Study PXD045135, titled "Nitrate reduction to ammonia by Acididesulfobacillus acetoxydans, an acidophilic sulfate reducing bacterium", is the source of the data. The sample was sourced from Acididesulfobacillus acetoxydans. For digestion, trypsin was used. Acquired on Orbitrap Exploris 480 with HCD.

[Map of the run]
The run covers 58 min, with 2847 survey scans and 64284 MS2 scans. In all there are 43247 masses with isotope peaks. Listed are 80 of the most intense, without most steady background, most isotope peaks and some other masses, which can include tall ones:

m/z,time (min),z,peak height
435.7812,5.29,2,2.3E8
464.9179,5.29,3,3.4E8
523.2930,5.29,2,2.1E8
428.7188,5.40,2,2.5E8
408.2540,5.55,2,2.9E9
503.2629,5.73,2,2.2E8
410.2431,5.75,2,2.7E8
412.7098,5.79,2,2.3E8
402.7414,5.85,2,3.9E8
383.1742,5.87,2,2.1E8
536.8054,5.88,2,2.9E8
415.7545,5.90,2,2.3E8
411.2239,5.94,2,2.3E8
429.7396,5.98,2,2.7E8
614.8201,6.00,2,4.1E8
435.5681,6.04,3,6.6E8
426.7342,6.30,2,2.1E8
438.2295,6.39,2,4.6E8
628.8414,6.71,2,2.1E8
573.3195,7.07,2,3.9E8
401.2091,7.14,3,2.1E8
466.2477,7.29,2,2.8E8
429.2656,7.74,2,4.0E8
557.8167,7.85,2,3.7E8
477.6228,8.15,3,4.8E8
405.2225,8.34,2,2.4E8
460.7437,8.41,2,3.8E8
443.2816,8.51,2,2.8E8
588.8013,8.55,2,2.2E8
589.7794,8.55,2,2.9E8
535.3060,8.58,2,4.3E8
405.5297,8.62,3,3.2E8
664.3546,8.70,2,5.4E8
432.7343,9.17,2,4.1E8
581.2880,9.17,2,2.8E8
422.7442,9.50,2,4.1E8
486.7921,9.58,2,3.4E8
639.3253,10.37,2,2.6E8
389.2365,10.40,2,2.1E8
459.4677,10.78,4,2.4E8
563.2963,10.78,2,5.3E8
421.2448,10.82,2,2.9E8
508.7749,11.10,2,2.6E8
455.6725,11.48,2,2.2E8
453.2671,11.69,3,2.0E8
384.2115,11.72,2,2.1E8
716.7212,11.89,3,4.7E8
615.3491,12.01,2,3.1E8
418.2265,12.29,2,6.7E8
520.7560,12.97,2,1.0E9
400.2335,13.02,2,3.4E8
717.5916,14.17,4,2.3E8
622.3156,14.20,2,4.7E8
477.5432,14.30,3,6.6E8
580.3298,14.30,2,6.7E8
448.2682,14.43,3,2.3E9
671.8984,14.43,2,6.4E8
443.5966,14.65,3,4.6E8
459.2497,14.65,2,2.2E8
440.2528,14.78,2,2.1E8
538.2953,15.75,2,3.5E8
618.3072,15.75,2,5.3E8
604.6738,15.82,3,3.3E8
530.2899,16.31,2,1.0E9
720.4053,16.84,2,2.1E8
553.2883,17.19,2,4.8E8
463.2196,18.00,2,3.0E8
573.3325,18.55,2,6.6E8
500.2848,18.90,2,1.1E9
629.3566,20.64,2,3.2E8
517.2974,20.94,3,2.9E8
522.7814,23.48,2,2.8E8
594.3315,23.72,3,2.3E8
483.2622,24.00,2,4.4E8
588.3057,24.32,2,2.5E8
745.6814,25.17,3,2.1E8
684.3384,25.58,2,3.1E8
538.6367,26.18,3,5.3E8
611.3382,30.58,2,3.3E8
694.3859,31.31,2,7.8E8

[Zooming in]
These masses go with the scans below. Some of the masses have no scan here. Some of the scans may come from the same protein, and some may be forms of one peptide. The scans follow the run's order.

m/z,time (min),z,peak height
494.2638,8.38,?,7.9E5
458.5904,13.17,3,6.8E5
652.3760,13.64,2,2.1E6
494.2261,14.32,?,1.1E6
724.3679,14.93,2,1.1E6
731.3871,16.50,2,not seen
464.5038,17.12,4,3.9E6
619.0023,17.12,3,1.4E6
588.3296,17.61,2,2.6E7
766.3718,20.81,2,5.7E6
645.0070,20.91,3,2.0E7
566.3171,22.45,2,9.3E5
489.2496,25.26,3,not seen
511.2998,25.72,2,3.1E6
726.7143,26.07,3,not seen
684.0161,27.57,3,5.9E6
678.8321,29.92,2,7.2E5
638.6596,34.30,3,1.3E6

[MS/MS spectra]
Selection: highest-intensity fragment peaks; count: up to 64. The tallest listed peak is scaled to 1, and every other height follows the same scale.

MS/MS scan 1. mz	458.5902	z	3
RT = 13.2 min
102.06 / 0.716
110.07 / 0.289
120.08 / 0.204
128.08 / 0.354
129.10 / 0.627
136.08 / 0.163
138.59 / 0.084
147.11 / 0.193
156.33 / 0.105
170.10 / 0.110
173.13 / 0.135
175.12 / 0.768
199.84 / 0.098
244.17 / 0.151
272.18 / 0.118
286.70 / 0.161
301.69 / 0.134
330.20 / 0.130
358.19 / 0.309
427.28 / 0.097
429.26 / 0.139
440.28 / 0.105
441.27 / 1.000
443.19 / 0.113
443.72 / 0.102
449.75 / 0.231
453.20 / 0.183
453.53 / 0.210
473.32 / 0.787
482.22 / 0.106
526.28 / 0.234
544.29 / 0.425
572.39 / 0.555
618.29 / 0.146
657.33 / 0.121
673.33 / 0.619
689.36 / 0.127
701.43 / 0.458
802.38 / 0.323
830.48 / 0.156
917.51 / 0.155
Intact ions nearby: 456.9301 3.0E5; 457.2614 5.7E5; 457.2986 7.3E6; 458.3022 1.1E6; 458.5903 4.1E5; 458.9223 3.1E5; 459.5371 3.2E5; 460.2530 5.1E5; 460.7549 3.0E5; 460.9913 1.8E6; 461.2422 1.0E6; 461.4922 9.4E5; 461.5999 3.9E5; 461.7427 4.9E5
Fragment annotation:
147.11 → y_1 +K
473.32 → y_4 +GRL
572.39 → y_5 +V
286.70 → y_5^2
701.43 → y_6 +E
830.48 → y_7 +E
917.51 → y_8 +S
136.08 → b_2^2 +RN
358.19 → b_3 +S
544.29 → b_5 +VS
673.33 → b_6 +E
802.38 → b_7 +E
129.10 → y_1-H2O
526.28 → b_5-H2O
330.20 → a_3
102.06 → imm(E)
Rank 1: RNSVSEEVGRLK
ID confidence: 99%
From: Serine--tRNA ligase (serS, A0A8S0W1T1)

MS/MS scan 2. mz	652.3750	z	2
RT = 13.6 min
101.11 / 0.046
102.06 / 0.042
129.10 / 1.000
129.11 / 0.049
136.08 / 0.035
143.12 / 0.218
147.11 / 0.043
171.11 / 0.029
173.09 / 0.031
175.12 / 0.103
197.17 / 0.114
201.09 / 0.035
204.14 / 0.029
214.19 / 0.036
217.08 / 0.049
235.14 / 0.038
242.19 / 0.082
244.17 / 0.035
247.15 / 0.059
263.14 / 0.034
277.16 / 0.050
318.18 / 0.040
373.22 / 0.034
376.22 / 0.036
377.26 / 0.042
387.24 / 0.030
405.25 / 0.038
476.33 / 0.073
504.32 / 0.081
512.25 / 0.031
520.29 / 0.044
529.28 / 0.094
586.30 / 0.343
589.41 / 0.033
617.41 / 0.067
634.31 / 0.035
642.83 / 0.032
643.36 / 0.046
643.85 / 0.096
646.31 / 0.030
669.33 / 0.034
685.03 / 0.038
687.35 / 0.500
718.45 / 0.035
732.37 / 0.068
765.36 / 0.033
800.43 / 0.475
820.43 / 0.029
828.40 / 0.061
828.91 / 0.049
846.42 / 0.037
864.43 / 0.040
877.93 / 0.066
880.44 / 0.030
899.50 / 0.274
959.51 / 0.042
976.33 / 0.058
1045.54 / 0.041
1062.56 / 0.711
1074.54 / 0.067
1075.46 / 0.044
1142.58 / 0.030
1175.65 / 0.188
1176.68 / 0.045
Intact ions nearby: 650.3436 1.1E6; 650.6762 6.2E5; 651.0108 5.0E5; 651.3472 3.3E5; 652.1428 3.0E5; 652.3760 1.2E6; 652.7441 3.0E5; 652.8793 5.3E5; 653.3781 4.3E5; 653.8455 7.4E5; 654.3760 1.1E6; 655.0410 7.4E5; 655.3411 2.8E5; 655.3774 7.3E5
Fragment annotation:
147.11 → y_1 +K
204.14 → y_2 +G
318.18 → y_4 +GG
529.28 → y_6 +PN
586.30 → y_7 +G
687.35 → y_8 +T
800.43 → y_9 +I
899.50 → y_10 +V
1062.56 → y_11 +Y
1175.65 → y_12 +I
242.19 → b_2 +KI
405.25 → b_3 +Y
504.32 → b_4 +V
617.41 → b_5 +I
718.45 → b_6 +T
129.10 → y_1-H2O
512.25 → y_6-NH3
669.33 → y_8-H2O
1045.54 → y_11-NH3
387.24 → b_3-H2O
101.11 → a_1
214.19 → a_2
377.26 → a_3
476.33 → a_4
589.41 → a_5
235.14 → int(YV-CO)
263.14 → int(YV)
277.16 → int(IY)
376.22 → int(IYV)
136.08 → imm(Y)
Rank 1: KIYVITGPNGGGK
ID confidence: 99%
From: ABC transporter (DEACI_2398, A0A8S0X5K1)

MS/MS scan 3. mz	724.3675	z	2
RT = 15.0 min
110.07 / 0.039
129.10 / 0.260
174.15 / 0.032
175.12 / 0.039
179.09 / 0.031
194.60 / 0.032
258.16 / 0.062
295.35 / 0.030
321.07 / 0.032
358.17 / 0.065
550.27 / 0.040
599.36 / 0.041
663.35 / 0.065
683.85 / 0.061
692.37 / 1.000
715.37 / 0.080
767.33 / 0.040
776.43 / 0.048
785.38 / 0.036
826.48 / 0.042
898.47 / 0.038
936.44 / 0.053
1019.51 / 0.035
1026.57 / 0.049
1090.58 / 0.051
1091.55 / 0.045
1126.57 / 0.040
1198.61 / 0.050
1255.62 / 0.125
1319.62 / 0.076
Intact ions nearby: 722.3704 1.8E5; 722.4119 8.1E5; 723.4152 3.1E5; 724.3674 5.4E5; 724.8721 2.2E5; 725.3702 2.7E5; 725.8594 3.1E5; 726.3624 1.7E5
Fragment annotation:
175.12 → y_1 +R
550.27 → y_4 +VEM(ox)
663.35 → y_5 +I
776.43 → y_6 +L
1019.51 → y_8 +EN
1319.62 → y_12
358.17 → b_4
785.38 → b_8
898.47 → b_9 +I
1126.57 → b_11 +VE
258.16 → y_2-CH4SO
826.48 → y_7-CH4SO
1198.61 → y_11-CH4SO
1255.62 → b_12-H2O
692.37 → prec-CH4SO^2
715.37 → prec-H2O^2
Rank 1: KGGDAENLIVEM(ox)R
ID confidence: 99%
From: Serine--tRNA ligase (serS, A0A8S0W1T1)

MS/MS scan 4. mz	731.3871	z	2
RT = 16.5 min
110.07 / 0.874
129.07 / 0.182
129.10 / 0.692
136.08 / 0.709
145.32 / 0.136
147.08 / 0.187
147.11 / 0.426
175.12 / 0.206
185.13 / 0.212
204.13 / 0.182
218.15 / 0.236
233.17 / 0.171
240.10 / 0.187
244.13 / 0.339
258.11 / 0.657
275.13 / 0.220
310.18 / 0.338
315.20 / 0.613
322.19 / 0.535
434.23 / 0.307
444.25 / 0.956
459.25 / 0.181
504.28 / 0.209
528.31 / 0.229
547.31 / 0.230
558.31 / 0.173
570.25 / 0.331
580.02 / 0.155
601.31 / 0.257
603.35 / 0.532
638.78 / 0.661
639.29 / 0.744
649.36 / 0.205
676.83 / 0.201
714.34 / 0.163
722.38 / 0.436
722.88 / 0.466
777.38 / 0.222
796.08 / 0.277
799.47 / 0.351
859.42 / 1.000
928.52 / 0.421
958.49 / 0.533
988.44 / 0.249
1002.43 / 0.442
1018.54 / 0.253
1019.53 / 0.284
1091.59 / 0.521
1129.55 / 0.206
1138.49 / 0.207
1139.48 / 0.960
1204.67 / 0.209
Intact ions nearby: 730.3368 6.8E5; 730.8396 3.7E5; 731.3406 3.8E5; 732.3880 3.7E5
Fragment annotation:
147.11 → y_1 +K
218.15 → y_2 +A
444.25 → y_4 +PE
859.42 → y_9
958.49 → y_10 +V
601.31 → y_12^2 +DK
504.28 → b_4
603.35 → b_5 +V
129.10 → y_1-H2O
233.17 → a_2
722.38 → prec-H2O^2
722.88 → prec-NH3^2
244.13 → int(GVS)
Rank 1: FLDKVGGVSDPEAK
ID confidence: 90%
From: GMP synthase [glutamine-hydrolyzing] (guaA, A0A8S0VWK5)

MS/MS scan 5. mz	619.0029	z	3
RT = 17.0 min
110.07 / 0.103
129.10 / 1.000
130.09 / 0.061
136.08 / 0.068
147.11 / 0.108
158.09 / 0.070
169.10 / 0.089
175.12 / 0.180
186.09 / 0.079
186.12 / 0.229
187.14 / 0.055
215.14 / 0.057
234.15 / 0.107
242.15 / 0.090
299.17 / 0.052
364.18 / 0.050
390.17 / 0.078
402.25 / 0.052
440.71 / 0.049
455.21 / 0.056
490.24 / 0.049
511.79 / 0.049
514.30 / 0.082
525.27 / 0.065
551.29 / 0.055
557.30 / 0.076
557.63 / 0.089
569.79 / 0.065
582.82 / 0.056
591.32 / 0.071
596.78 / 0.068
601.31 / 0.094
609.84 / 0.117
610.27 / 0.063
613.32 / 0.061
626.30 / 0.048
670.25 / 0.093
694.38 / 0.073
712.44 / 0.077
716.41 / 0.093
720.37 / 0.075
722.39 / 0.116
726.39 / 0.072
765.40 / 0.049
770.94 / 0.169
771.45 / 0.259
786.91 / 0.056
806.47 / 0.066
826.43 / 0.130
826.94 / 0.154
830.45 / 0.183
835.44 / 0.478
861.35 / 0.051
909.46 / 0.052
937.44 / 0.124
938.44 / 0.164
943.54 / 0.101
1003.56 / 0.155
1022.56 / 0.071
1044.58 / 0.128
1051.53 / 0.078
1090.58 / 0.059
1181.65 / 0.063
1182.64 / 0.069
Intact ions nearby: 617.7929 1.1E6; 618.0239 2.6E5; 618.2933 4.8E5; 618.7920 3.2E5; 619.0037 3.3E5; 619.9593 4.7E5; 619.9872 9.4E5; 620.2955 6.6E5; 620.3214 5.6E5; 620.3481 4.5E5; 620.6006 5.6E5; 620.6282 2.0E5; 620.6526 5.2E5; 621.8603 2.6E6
Fragment annotation:
175.12 → y_1 +R
402.25 → y_4 +AVG
716.41 → y_8
830.45 → y_9 +N
943.54 → y_10 +L
1044.58 → y_11 +T
1181.65 → y_12 +H
591.32 → y_12^2
722.39 → y_14^2 +YV
786.91 → y_15^2 +E
835.44 → y_16^2 +P
557.30 → y_16^3
186.12 → b_2 +GK
158.09 → y_1-NH3
582.82 → y_12-NH3^2
826.43 → y_16-H2O^2
826.94 → y_16-NH3^2
169.10 → b_2-NH3
613.32 → prec-NH3^3
242.15 → int(GLA)
390.17 → int(PEY)
110.07 → imm(H)
136.08 → imm(Y)
557.63 → y_16^3 iso1
Rank 1: GKPEYVHTLNGSGLAVGR
ID confidence: 99%
From: Serine--tRNA ligase (serS, A0A8S0W1T1)

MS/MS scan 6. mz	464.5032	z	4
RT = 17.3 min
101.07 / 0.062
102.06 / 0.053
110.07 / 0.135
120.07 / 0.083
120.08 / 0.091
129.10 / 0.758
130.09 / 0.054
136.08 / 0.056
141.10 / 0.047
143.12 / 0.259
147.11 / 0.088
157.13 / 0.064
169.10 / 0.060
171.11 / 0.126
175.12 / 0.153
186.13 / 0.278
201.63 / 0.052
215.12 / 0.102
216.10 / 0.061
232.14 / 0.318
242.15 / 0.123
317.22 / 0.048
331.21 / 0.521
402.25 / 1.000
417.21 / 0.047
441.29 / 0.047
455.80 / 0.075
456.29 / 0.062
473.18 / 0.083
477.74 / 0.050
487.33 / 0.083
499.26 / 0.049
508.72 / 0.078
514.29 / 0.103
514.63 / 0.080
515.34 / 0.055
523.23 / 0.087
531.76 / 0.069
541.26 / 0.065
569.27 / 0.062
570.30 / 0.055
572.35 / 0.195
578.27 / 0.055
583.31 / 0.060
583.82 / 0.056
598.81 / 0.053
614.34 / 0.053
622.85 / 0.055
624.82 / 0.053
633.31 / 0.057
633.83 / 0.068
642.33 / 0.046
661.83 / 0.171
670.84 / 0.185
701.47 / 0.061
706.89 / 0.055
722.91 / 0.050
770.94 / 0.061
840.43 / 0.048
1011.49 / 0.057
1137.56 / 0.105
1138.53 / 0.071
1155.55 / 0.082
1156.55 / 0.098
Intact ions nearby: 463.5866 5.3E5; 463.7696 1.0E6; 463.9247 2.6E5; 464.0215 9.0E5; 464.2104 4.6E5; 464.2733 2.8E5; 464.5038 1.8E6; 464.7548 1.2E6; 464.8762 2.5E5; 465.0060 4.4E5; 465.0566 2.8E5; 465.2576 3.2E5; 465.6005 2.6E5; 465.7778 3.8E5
The same neutral mass as scan 5, at another charge and at about the same time. Shared peaks include that scan's b_2, y_1 and y_4.
Fragment annotation:
175.12 → y_1 +R
232.14 → y_2 +G
331.21 → y_3 +V
402.25 → y_4 +A
201.63 → y_4^2
515.34 → y_5 +L
572.35 → y_6 +G
186.13 → b_2 +GK
570.30 → b_10^2
598.81 → b_11^2 +G
642.33 → b_12^2 +S
670.84 → b_13^2 +G
215.12 → y_2-NH3
169.10 → b_2-NH3
661.83 → b_13-H2O^2
143.12 → int(GL-CO)
171.11 → int(GL)
242.15 → int(GLA)
102.06 → imm(E)
110.07 → imm(H)
136.08 → imm(Y)
Rank 1: GKPEYVHTLNGSGLAVGR
ID confidence: 99%
From: Serine--tRNA ligase (serS, A0A8S0W1T1)

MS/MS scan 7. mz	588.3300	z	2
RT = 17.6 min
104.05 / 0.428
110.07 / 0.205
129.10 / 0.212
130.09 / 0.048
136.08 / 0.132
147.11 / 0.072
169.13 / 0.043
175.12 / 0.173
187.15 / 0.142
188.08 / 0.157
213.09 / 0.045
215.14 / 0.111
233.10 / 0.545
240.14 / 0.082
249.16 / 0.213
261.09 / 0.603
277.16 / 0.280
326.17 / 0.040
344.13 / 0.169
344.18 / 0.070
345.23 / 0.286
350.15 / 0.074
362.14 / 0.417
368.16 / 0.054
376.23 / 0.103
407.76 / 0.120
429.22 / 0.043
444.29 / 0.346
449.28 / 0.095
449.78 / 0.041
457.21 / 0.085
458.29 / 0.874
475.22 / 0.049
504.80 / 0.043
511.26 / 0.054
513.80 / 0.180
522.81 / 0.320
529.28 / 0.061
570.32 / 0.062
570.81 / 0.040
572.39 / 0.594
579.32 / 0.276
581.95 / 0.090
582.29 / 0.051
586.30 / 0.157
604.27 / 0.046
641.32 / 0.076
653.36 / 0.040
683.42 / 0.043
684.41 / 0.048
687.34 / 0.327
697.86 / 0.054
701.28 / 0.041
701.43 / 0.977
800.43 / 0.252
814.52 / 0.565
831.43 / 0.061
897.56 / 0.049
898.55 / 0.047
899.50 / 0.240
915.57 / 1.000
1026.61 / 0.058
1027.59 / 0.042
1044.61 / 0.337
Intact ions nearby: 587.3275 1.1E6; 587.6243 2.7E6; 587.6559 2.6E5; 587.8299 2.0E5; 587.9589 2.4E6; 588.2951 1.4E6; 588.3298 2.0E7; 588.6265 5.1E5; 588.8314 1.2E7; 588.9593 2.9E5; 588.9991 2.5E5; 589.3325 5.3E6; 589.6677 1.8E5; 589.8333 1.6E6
Against scan 2, this peptide measures about 128.09 Da lighter. The peaks in common include scan 2's y_1, y_6, y_7, y_8, y_9 and y_10. Moved by the same mass: scan 2's b_3 to 277.16 (b_2 here), b_4 to 376.23 (b_3 here).
Fragment annotation:
147.11 → y_1 +K
529.28 → y_6
586.30 → y_7 +G
687.34 → y_8 +T
800.43 → y_9 +I
899.50 → y_10 +V
277.16 → b_2 +IY
376.23 → b_3 +V
129.10 → y_1-H2O
130.09 → y_1-NH3
249.16 → a_2
579.32 → prec-H2O^2
136.08 → imm(Y)
Rank 1: IYVITGPNGGGK
ID confidence: 99%
From: ABC transporter (DEACI_2398, A0A8S0X5K1)

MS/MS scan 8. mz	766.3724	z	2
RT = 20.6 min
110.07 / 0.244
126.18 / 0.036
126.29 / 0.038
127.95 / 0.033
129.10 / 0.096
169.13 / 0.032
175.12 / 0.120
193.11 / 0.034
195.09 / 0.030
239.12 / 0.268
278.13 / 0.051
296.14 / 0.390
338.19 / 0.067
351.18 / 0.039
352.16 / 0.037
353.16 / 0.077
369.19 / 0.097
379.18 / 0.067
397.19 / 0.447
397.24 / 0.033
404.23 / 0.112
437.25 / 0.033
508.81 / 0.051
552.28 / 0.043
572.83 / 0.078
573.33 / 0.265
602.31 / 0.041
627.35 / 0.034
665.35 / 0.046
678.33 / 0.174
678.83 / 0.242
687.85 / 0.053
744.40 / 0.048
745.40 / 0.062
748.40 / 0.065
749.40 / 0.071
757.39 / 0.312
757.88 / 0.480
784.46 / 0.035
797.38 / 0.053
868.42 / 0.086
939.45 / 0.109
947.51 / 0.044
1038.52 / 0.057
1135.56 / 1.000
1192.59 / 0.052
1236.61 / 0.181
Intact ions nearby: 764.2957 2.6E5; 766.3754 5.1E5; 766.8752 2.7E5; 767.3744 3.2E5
Fragment annotation:
175.12 → y_1 +R
404.23 → y_3 +QT
797.38 → y_6 +MFD
868.42 → y_7 +A
939.45 → y_8 +A
1038.52 → y_9 +V
1135.56 → y_10 +P
1236.61 → y_11 +T
296.14 → b_3 +TGH
397.19 → b_4 +T
678.33 → y_12-H2O^2
678.83 → y_12-NH3^2
278.13 → b_3-H2O
379.18 → b_4-H2O
369.19 → a_4
195.09 → int(GH)
239.12 → int(HT)
110.07 → imm(H)
Rank 1: TGHTPVAAMFDQTR
ID confidence: 99%
From: GMP synthase [glutamine-hydrolyzing] (guaA, A0A8S0VWK5)

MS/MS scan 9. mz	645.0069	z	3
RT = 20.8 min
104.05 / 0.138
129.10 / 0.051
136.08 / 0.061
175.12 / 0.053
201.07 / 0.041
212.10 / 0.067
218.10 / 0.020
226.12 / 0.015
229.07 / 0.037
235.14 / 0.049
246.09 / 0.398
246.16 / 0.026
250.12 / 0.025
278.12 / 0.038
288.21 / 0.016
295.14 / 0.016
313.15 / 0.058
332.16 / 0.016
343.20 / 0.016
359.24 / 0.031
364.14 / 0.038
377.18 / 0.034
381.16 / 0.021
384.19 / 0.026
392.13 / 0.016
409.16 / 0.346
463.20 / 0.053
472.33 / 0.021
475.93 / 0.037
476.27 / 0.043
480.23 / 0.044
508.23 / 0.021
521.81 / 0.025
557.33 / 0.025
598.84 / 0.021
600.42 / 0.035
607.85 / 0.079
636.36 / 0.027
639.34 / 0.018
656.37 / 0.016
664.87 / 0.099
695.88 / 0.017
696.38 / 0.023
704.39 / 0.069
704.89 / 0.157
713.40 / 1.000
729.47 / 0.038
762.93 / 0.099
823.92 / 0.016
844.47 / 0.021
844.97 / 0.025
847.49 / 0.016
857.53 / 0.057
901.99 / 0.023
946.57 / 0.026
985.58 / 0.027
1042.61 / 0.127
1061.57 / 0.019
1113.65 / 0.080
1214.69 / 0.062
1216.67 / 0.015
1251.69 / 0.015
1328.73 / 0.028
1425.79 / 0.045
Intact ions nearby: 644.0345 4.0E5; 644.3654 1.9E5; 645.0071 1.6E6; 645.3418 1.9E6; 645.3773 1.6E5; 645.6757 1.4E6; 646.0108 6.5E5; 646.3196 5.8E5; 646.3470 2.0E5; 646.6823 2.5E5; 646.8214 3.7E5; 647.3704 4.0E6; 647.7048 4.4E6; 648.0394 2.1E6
Fragment annotation:
704.89 → y_13^2
212.10 → b_3^2 +YKM
129.10 → y_1-H2O
639.34 → y_12-H2O^2
695.88 → y_13-H2O^2
104.05 → imm(M)
136.08 → imm(Y)
696.38 → y_13-H2O^2 iso1
Rank 1: YKMTLDGYAPFTGIQVK at M+1
ID confidence: 15%
Competing matches: GGEAEVPIFDFVQGRRR (prob. 10%)
More than one peptide fits the precursor and some of the fragments.
From: ResB protein (DEACI_1030, A0A8S0XVJ1), if the peptide is right

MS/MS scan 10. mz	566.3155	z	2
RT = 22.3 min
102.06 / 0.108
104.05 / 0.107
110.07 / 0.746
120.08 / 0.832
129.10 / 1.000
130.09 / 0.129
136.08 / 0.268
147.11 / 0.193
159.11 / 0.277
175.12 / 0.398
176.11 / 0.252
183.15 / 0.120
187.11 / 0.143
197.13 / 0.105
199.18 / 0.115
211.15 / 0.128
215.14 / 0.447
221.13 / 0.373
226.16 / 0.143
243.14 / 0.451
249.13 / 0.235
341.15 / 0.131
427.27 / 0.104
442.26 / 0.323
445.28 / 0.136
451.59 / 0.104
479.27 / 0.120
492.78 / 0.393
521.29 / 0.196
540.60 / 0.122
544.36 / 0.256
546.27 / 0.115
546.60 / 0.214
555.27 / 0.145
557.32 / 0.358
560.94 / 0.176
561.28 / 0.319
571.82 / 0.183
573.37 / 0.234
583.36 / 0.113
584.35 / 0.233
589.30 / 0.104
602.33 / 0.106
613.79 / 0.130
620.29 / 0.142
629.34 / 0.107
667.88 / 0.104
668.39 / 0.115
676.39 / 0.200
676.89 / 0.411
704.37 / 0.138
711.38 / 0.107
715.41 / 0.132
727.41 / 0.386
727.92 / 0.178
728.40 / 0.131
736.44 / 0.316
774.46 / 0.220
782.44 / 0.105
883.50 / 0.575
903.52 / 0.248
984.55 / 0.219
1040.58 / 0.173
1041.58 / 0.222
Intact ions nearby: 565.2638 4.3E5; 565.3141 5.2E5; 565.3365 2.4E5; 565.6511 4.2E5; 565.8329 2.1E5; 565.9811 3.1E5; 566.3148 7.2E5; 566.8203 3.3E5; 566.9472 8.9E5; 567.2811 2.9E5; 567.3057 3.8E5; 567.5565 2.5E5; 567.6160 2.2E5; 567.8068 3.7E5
Fragment annotation:
147.11 → y_1 +K
445.28 → y_5
573.37 → y_6 +K
736.44 → y_7 +Y
883.50 → y_8 +F
442.26 → y_8^2
984.55 → y_9 +T
492.78 → y_9^2
249.13 → b_2 +FT
129.10 → y_1-H2O
130.09 → y_1-NH3
221.13 → a_2
120.08 → imm(F)
136.08 → imm(Y)
Rank 1: FTFYKGLGAK
ID confidence: 99%
From: Serine--tRNA ligase (serS, A0A8S0W1T1)

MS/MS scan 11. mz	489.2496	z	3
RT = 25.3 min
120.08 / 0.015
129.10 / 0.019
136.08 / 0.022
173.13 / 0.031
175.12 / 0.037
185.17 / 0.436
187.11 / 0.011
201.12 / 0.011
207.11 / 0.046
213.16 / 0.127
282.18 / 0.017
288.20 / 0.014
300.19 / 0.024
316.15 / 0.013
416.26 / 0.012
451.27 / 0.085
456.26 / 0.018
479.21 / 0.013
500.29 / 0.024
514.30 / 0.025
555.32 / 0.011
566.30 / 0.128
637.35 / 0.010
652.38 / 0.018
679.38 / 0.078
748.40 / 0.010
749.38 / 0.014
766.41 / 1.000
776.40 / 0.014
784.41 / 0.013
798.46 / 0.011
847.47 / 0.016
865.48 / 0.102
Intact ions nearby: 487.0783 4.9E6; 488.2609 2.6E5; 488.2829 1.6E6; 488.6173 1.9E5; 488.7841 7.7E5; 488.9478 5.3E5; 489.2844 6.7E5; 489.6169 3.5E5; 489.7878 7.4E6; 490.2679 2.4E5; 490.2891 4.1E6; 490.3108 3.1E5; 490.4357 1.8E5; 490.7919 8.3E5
Fragment annotation:
175.12 → y_1 +R
500.29 → y_4 +PEV
637.35 → y_5 +H
784.41 → y_6 +F
766.41 → y_6-H2O
207.11 → a_2
120.08 → imm(F)
136.08 → imm(Y)
Rank 1: SFYGVQFHPEVR
ID confidence: 90%
From: GMP synthase [glutamine-hydrolyzing] (guaA, A0A8S0VWK5)
Probable second peptide in the scan: LVSIDYIR, 2+, precursor 489.79. Ions: b_2 213.16, y_2 288.20, b_3 300.19, y_4 566.30, y_5 679.38, y_7 865.48

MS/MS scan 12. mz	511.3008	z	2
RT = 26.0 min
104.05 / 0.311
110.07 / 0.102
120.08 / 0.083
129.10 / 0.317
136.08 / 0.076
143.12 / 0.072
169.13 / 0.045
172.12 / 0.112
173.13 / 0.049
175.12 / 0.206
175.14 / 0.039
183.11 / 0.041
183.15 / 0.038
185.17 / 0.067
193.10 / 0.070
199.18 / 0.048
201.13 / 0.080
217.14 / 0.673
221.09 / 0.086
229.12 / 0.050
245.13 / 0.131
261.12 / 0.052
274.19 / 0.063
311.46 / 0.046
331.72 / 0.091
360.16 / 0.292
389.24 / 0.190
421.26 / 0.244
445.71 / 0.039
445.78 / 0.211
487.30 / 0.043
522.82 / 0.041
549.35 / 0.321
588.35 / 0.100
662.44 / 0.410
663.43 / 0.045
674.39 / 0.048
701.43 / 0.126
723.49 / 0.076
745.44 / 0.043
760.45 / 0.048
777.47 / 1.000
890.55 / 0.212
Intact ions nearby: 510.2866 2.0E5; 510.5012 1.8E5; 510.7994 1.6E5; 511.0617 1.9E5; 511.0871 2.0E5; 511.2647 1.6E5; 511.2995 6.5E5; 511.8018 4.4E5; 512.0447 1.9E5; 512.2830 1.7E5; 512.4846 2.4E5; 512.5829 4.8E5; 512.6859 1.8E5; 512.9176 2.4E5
Fragment annotation:
175.12 → y_1 +R
274.19 → y_2 +V
421.26 → y_3 +F
549.35 → y_4 +K
662.44 → y_5 +L
331.72 → y_5^2
777.47 → y_6 +D
389.24 → y_6^2
890.55 → y_7 +L
445.78 → y_7^2
245.13 → b_2 +ML
360.16 → b_3 +D
760.45 → y_6-NH3
217.14 → a_2
201.13 → int(LD-CO)
229.12 → int(LD)
104.05 → imm(M)
120.08 → imm(F)
Rank 1: MLDLKFVR
ID confidence: 99%
From: Serine--tRNA ligase (serS, A0A8S0W1T1)

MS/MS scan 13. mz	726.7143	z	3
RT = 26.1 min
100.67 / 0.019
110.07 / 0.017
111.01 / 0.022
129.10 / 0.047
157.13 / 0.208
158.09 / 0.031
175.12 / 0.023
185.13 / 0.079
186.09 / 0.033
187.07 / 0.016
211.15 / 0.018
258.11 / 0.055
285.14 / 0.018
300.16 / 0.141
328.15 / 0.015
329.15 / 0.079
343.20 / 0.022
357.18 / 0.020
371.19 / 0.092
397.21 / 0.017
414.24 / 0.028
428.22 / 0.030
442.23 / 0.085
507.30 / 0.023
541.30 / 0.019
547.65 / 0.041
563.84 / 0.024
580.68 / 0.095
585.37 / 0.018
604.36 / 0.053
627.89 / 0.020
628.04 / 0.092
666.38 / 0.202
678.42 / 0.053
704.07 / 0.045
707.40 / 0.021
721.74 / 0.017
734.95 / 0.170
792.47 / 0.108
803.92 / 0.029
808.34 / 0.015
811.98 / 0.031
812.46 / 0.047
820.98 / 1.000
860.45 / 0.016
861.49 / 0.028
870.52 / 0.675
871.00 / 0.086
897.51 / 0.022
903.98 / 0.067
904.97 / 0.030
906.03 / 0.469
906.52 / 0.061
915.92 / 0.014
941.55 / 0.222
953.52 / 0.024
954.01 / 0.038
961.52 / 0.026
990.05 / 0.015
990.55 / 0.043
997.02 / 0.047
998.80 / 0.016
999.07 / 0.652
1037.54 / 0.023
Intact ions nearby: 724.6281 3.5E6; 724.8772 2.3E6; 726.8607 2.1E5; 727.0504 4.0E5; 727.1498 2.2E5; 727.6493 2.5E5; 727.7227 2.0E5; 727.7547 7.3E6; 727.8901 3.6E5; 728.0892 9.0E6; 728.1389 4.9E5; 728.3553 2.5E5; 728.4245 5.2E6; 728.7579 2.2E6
Fragment annotation:
803.92 → y_12^2
860.45 → y_13^2 +L
903.98 → y_14^2 +S
953.52 → y_15^2 +V
997.02 → y_16^2 +S
186.09 → b_2 +NA
129.10 → y_1-H2O
158.09 → a_2
Rank 1: NASVSLDEFLQKEEERRK
ID confidence: 90%
From: Serine--tRNA ligase (serS, A0A8S0W1T1)

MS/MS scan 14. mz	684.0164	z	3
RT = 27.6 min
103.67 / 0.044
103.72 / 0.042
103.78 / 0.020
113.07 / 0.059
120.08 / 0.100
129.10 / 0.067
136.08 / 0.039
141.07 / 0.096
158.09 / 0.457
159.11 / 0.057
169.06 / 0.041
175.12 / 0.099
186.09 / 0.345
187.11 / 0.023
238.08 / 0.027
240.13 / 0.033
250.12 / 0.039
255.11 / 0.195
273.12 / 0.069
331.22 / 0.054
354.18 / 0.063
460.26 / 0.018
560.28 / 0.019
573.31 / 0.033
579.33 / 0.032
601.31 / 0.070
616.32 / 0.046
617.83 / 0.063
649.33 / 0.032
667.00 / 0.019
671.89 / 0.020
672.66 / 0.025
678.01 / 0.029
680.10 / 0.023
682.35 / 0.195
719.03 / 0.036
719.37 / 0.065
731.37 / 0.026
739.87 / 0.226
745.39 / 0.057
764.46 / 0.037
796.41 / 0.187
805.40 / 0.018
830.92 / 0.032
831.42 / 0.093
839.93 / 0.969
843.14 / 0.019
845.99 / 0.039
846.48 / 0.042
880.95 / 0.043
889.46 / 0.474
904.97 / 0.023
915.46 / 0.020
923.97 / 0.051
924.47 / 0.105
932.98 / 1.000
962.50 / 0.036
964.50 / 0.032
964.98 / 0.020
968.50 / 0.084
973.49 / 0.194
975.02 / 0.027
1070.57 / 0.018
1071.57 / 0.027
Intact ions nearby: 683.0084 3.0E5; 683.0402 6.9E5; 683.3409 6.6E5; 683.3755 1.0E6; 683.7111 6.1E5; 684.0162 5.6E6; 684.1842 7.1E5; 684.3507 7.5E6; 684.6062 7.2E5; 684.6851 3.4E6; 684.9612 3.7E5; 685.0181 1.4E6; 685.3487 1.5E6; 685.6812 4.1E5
Against scan 13, the neutral mass is about 128.09 Da lighter. The peaks in common include scan 13's b_2. Shifted by that mass, divided by the ion's charge: that scan's y_12^2 to 739.87 (y_11^2 here), y_13^2 to 796.41 (y_12^2 here), y_14^2 to 839.93 (y_13^2 here), y_15^2 to 889.46 (y_14^2 here), y_16^2 to 932.98 (y_15^2 here).
Fragment annotation:
175.12 → y_1 +R
331.22 → y_2 +R
460.26 → y_3 +E
617.83 → y_9^2
682.35 → y_10^2 +E
739.87 → y_11^2 +D
796.41 → y_12^2 +L
839.93 → y_13^2 +S
889.46 → y_14^2 +V
932.98 → y_15^2 +S
968.50 → y_16^2 +A
186.09 → b_2 +NA
273.12 → b_3 +S
731.37 → b_13^2
1070.57 → y_8-NH3
830.92 → y_13-H2O^2
831.42 → y_13-NH3^2
880.95 → y_14-NH3^2
923.97 → y_15-H2O^2
924.47 → y_15-NH3^2
169.06 → b_2-NH3
255.11 → b_3-H2O
354.18 → b_4-H2O
158.09 → a_2
678.01 → prec-H2O^3
159.11 → int(SV-CO)
187.11 → int(SV)
120.08 → imm(F)
Rank 1: NASVSLDEFLQKEEERR
ID confidence: 99%
From: Serine--tRNA ligase (serS, A0A8S0W1T1)

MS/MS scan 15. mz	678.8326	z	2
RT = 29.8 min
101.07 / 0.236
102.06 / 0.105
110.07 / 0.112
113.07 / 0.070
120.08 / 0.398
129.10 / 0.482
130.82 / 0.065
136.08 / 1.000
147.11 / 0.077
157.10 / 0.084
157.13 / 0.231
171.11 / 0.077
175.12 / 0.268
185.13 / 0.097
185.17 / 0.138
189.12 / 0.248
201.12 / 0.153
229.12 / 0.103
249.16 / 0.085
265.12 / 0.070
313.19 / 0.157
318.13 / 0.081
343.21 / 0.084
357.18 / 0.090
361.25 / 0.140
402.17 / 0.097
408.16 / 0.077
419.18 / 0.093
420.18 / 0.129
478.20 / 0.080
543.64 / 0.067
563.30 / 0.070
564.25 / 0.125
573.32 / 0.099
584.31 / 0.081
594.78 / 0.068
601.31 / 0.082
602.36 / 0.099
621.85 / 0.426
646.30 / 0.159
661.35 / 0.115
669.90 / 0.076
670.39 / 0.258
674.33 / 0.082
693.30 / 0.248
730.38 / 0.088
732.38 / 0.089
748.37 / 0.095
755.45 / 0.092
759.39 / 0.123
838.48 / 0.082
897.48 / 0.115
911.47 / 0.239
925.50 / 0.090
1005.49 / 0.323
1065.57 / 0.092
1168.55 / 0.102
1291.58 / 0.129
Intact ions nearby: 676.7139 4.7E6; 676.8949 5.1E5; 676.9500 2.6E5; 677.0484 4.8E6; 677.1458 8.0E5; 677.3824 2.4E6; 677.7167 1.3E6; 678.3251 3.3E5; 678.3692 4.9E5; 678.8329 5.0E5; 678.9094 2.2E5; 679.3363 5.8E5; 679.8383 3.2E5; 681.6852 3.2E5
Fragment annotation:
189.12 → y_2 +IG
185.13 → b_2 +AL
313.19 → b_3 +Q
1005.49 → b_9
1168.55 → b_10 +Y
171.11 → y_2-H2O
157.13 → a_2
408.16 → int(PYM(ox))
564.25 → int(PYM(ox)GV)
693.30 → int(PYM(ox)GVE)
101.07 → imm(Q)
102.06 → imm(E)
136.08 → imm(Y)
Rank 1: ALQPYM(ox)GVEYIG
ID confidence: 90%
From: Serine--tRNA ligase (serS, A0A8S0W1T1)

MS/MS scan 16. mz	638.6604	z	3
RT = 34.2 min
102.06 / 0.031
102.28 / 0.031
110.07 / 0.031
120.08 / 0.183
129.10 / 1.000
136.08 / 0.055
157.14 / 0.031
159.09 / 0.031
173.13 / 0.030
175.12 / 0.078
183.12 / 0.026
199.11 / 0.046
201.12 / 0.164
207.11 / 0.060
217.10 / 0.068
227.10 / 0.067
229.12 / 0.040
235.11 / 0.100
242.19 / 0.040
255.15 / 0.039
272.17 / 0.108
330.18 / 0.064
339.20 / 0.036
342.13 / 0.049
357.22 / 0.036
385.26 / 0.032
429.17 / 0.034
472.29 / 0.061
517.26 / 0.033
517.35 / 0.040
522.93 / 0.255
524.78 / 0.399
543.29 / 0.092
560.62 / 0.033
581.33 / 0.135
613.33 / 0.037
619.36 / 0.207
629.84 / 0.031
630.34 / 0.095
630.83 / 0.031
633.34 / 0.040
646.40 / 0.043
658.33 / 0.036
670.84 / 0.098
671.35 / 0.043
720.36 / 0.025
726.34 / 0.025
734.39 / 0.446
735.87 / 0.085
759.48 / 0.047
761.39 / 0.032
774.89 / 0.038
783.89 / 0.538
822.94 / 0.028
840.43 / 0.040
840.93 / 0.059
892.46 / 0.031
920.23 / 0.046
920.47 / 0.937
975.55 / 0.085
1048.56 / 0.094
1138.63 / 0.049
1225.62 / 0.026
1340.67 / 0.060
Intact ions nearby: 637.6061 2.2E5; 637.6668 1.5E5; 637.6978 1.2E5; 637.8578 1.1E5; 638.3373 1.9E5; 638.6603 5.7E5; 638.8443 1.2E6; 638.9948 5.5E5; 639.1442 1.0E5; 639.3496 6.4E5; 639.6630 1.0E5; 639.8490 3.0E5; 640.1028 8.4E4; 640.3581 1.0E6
Fragment annotation:
175.12 → y_1 +R
517.35 → y_4 +KLT
646.40 → y_5 +E
759.48 → y_6 +L
975.55 → y_8 +SE
1138.63 → y_9 +Y
613.33 → y_10^2 +S
1340.67 → y_11 +D
670.84 → y_11^2
783.89 → y_13^2 +PE
522.93 → y_13^3
840.43 → y_14^2 +L
560.62 → y_14^3
235.11 → b_2 +FS
726.34 → y_12-H2O^2
774.89 → y_13-H2O^2
217.10 → b_2-H2O
330.18 → b_3-H2O
207.11 → a_2
342.13 → int(PED)
429.17 → int(PEDS)
102.06 → imm(E)
120.08 → imm(F)
136.08 → imm(Y)
840.93 → y_14^2 iso1
Rank 1: FSLPEDSYSELEKLTR
ID confidence: 99%
From: Serine--tRNA ligase (serS, A0A8S0W1T1)

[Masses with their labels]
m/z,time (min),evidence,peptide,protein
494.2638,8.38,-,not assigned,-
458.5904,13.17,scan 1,RNSVSEEVGRLK,serS
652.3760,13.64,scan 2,KIYVITGPNGGGK,ABC transporter (A0A8S0X5K1)
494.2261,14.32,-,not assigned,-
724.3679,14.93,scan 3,KGGDAENLIVEM(ox)R,serS
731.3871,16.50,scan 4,FLDKVGGVSDPEAK,guaA
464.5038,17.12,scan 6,GKPEYVHTLNGSGLAVGR,serS
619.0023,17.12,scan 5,GKPEYVHTLNGSGLAVGR,serS
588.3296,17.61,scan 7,IYVITGPNGGGK,ABC transporter (A0A8S0X5K1)
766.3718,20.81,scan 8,TGHTPVAAMFDQTR,guaA
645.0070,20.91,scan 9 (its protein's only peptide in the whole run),YKMTLDGYAPFTGIQVK at M+1 (only a guess),"ResB protein (A0A8S0XVJ1), if the peptide is right (rests on one peptide)"
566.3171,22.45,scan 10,FTFYKGLGAK,serS
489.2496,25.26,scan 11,SFYGVQFHPEVR,guaA
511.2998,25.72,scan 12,MLDLKFVR,serS
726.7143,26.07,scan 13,NASVSLDEFLQKEEERRK,serS
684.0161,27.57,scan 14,NASVSLDEFLQKEEERR,serS
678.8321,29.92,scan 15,ALQPYM(ox)GVEYIG,serS
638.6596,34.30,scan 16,FSLPEDSYSELEKLTR,serS

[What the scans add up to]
- Scans 1, 3, 5, 6, 10, 12, 13, 14, 15 and 16: 9 peptides of Serine--tRNA ligase (serS, A0A8S0W1T1). These scans cover residues 1-8, 22-39, 51-62, 64-76, 162-171, 287-302, 372-389 and 410-421 of its 421 residues.
- Scans 2 and 7: 2 peptides of ABC transporter (DEACI_2398, A0A8S0X5K1). These scans cover residues 31-43 of its 249 residues.
- Scans 4, 8 and 11: 3 peptides of GMP synthase [glutamine-hydrolyzing] (guaA, A0A8S0VWK5). These scans cover residues 151-176 and 285-298 of its 513 residues.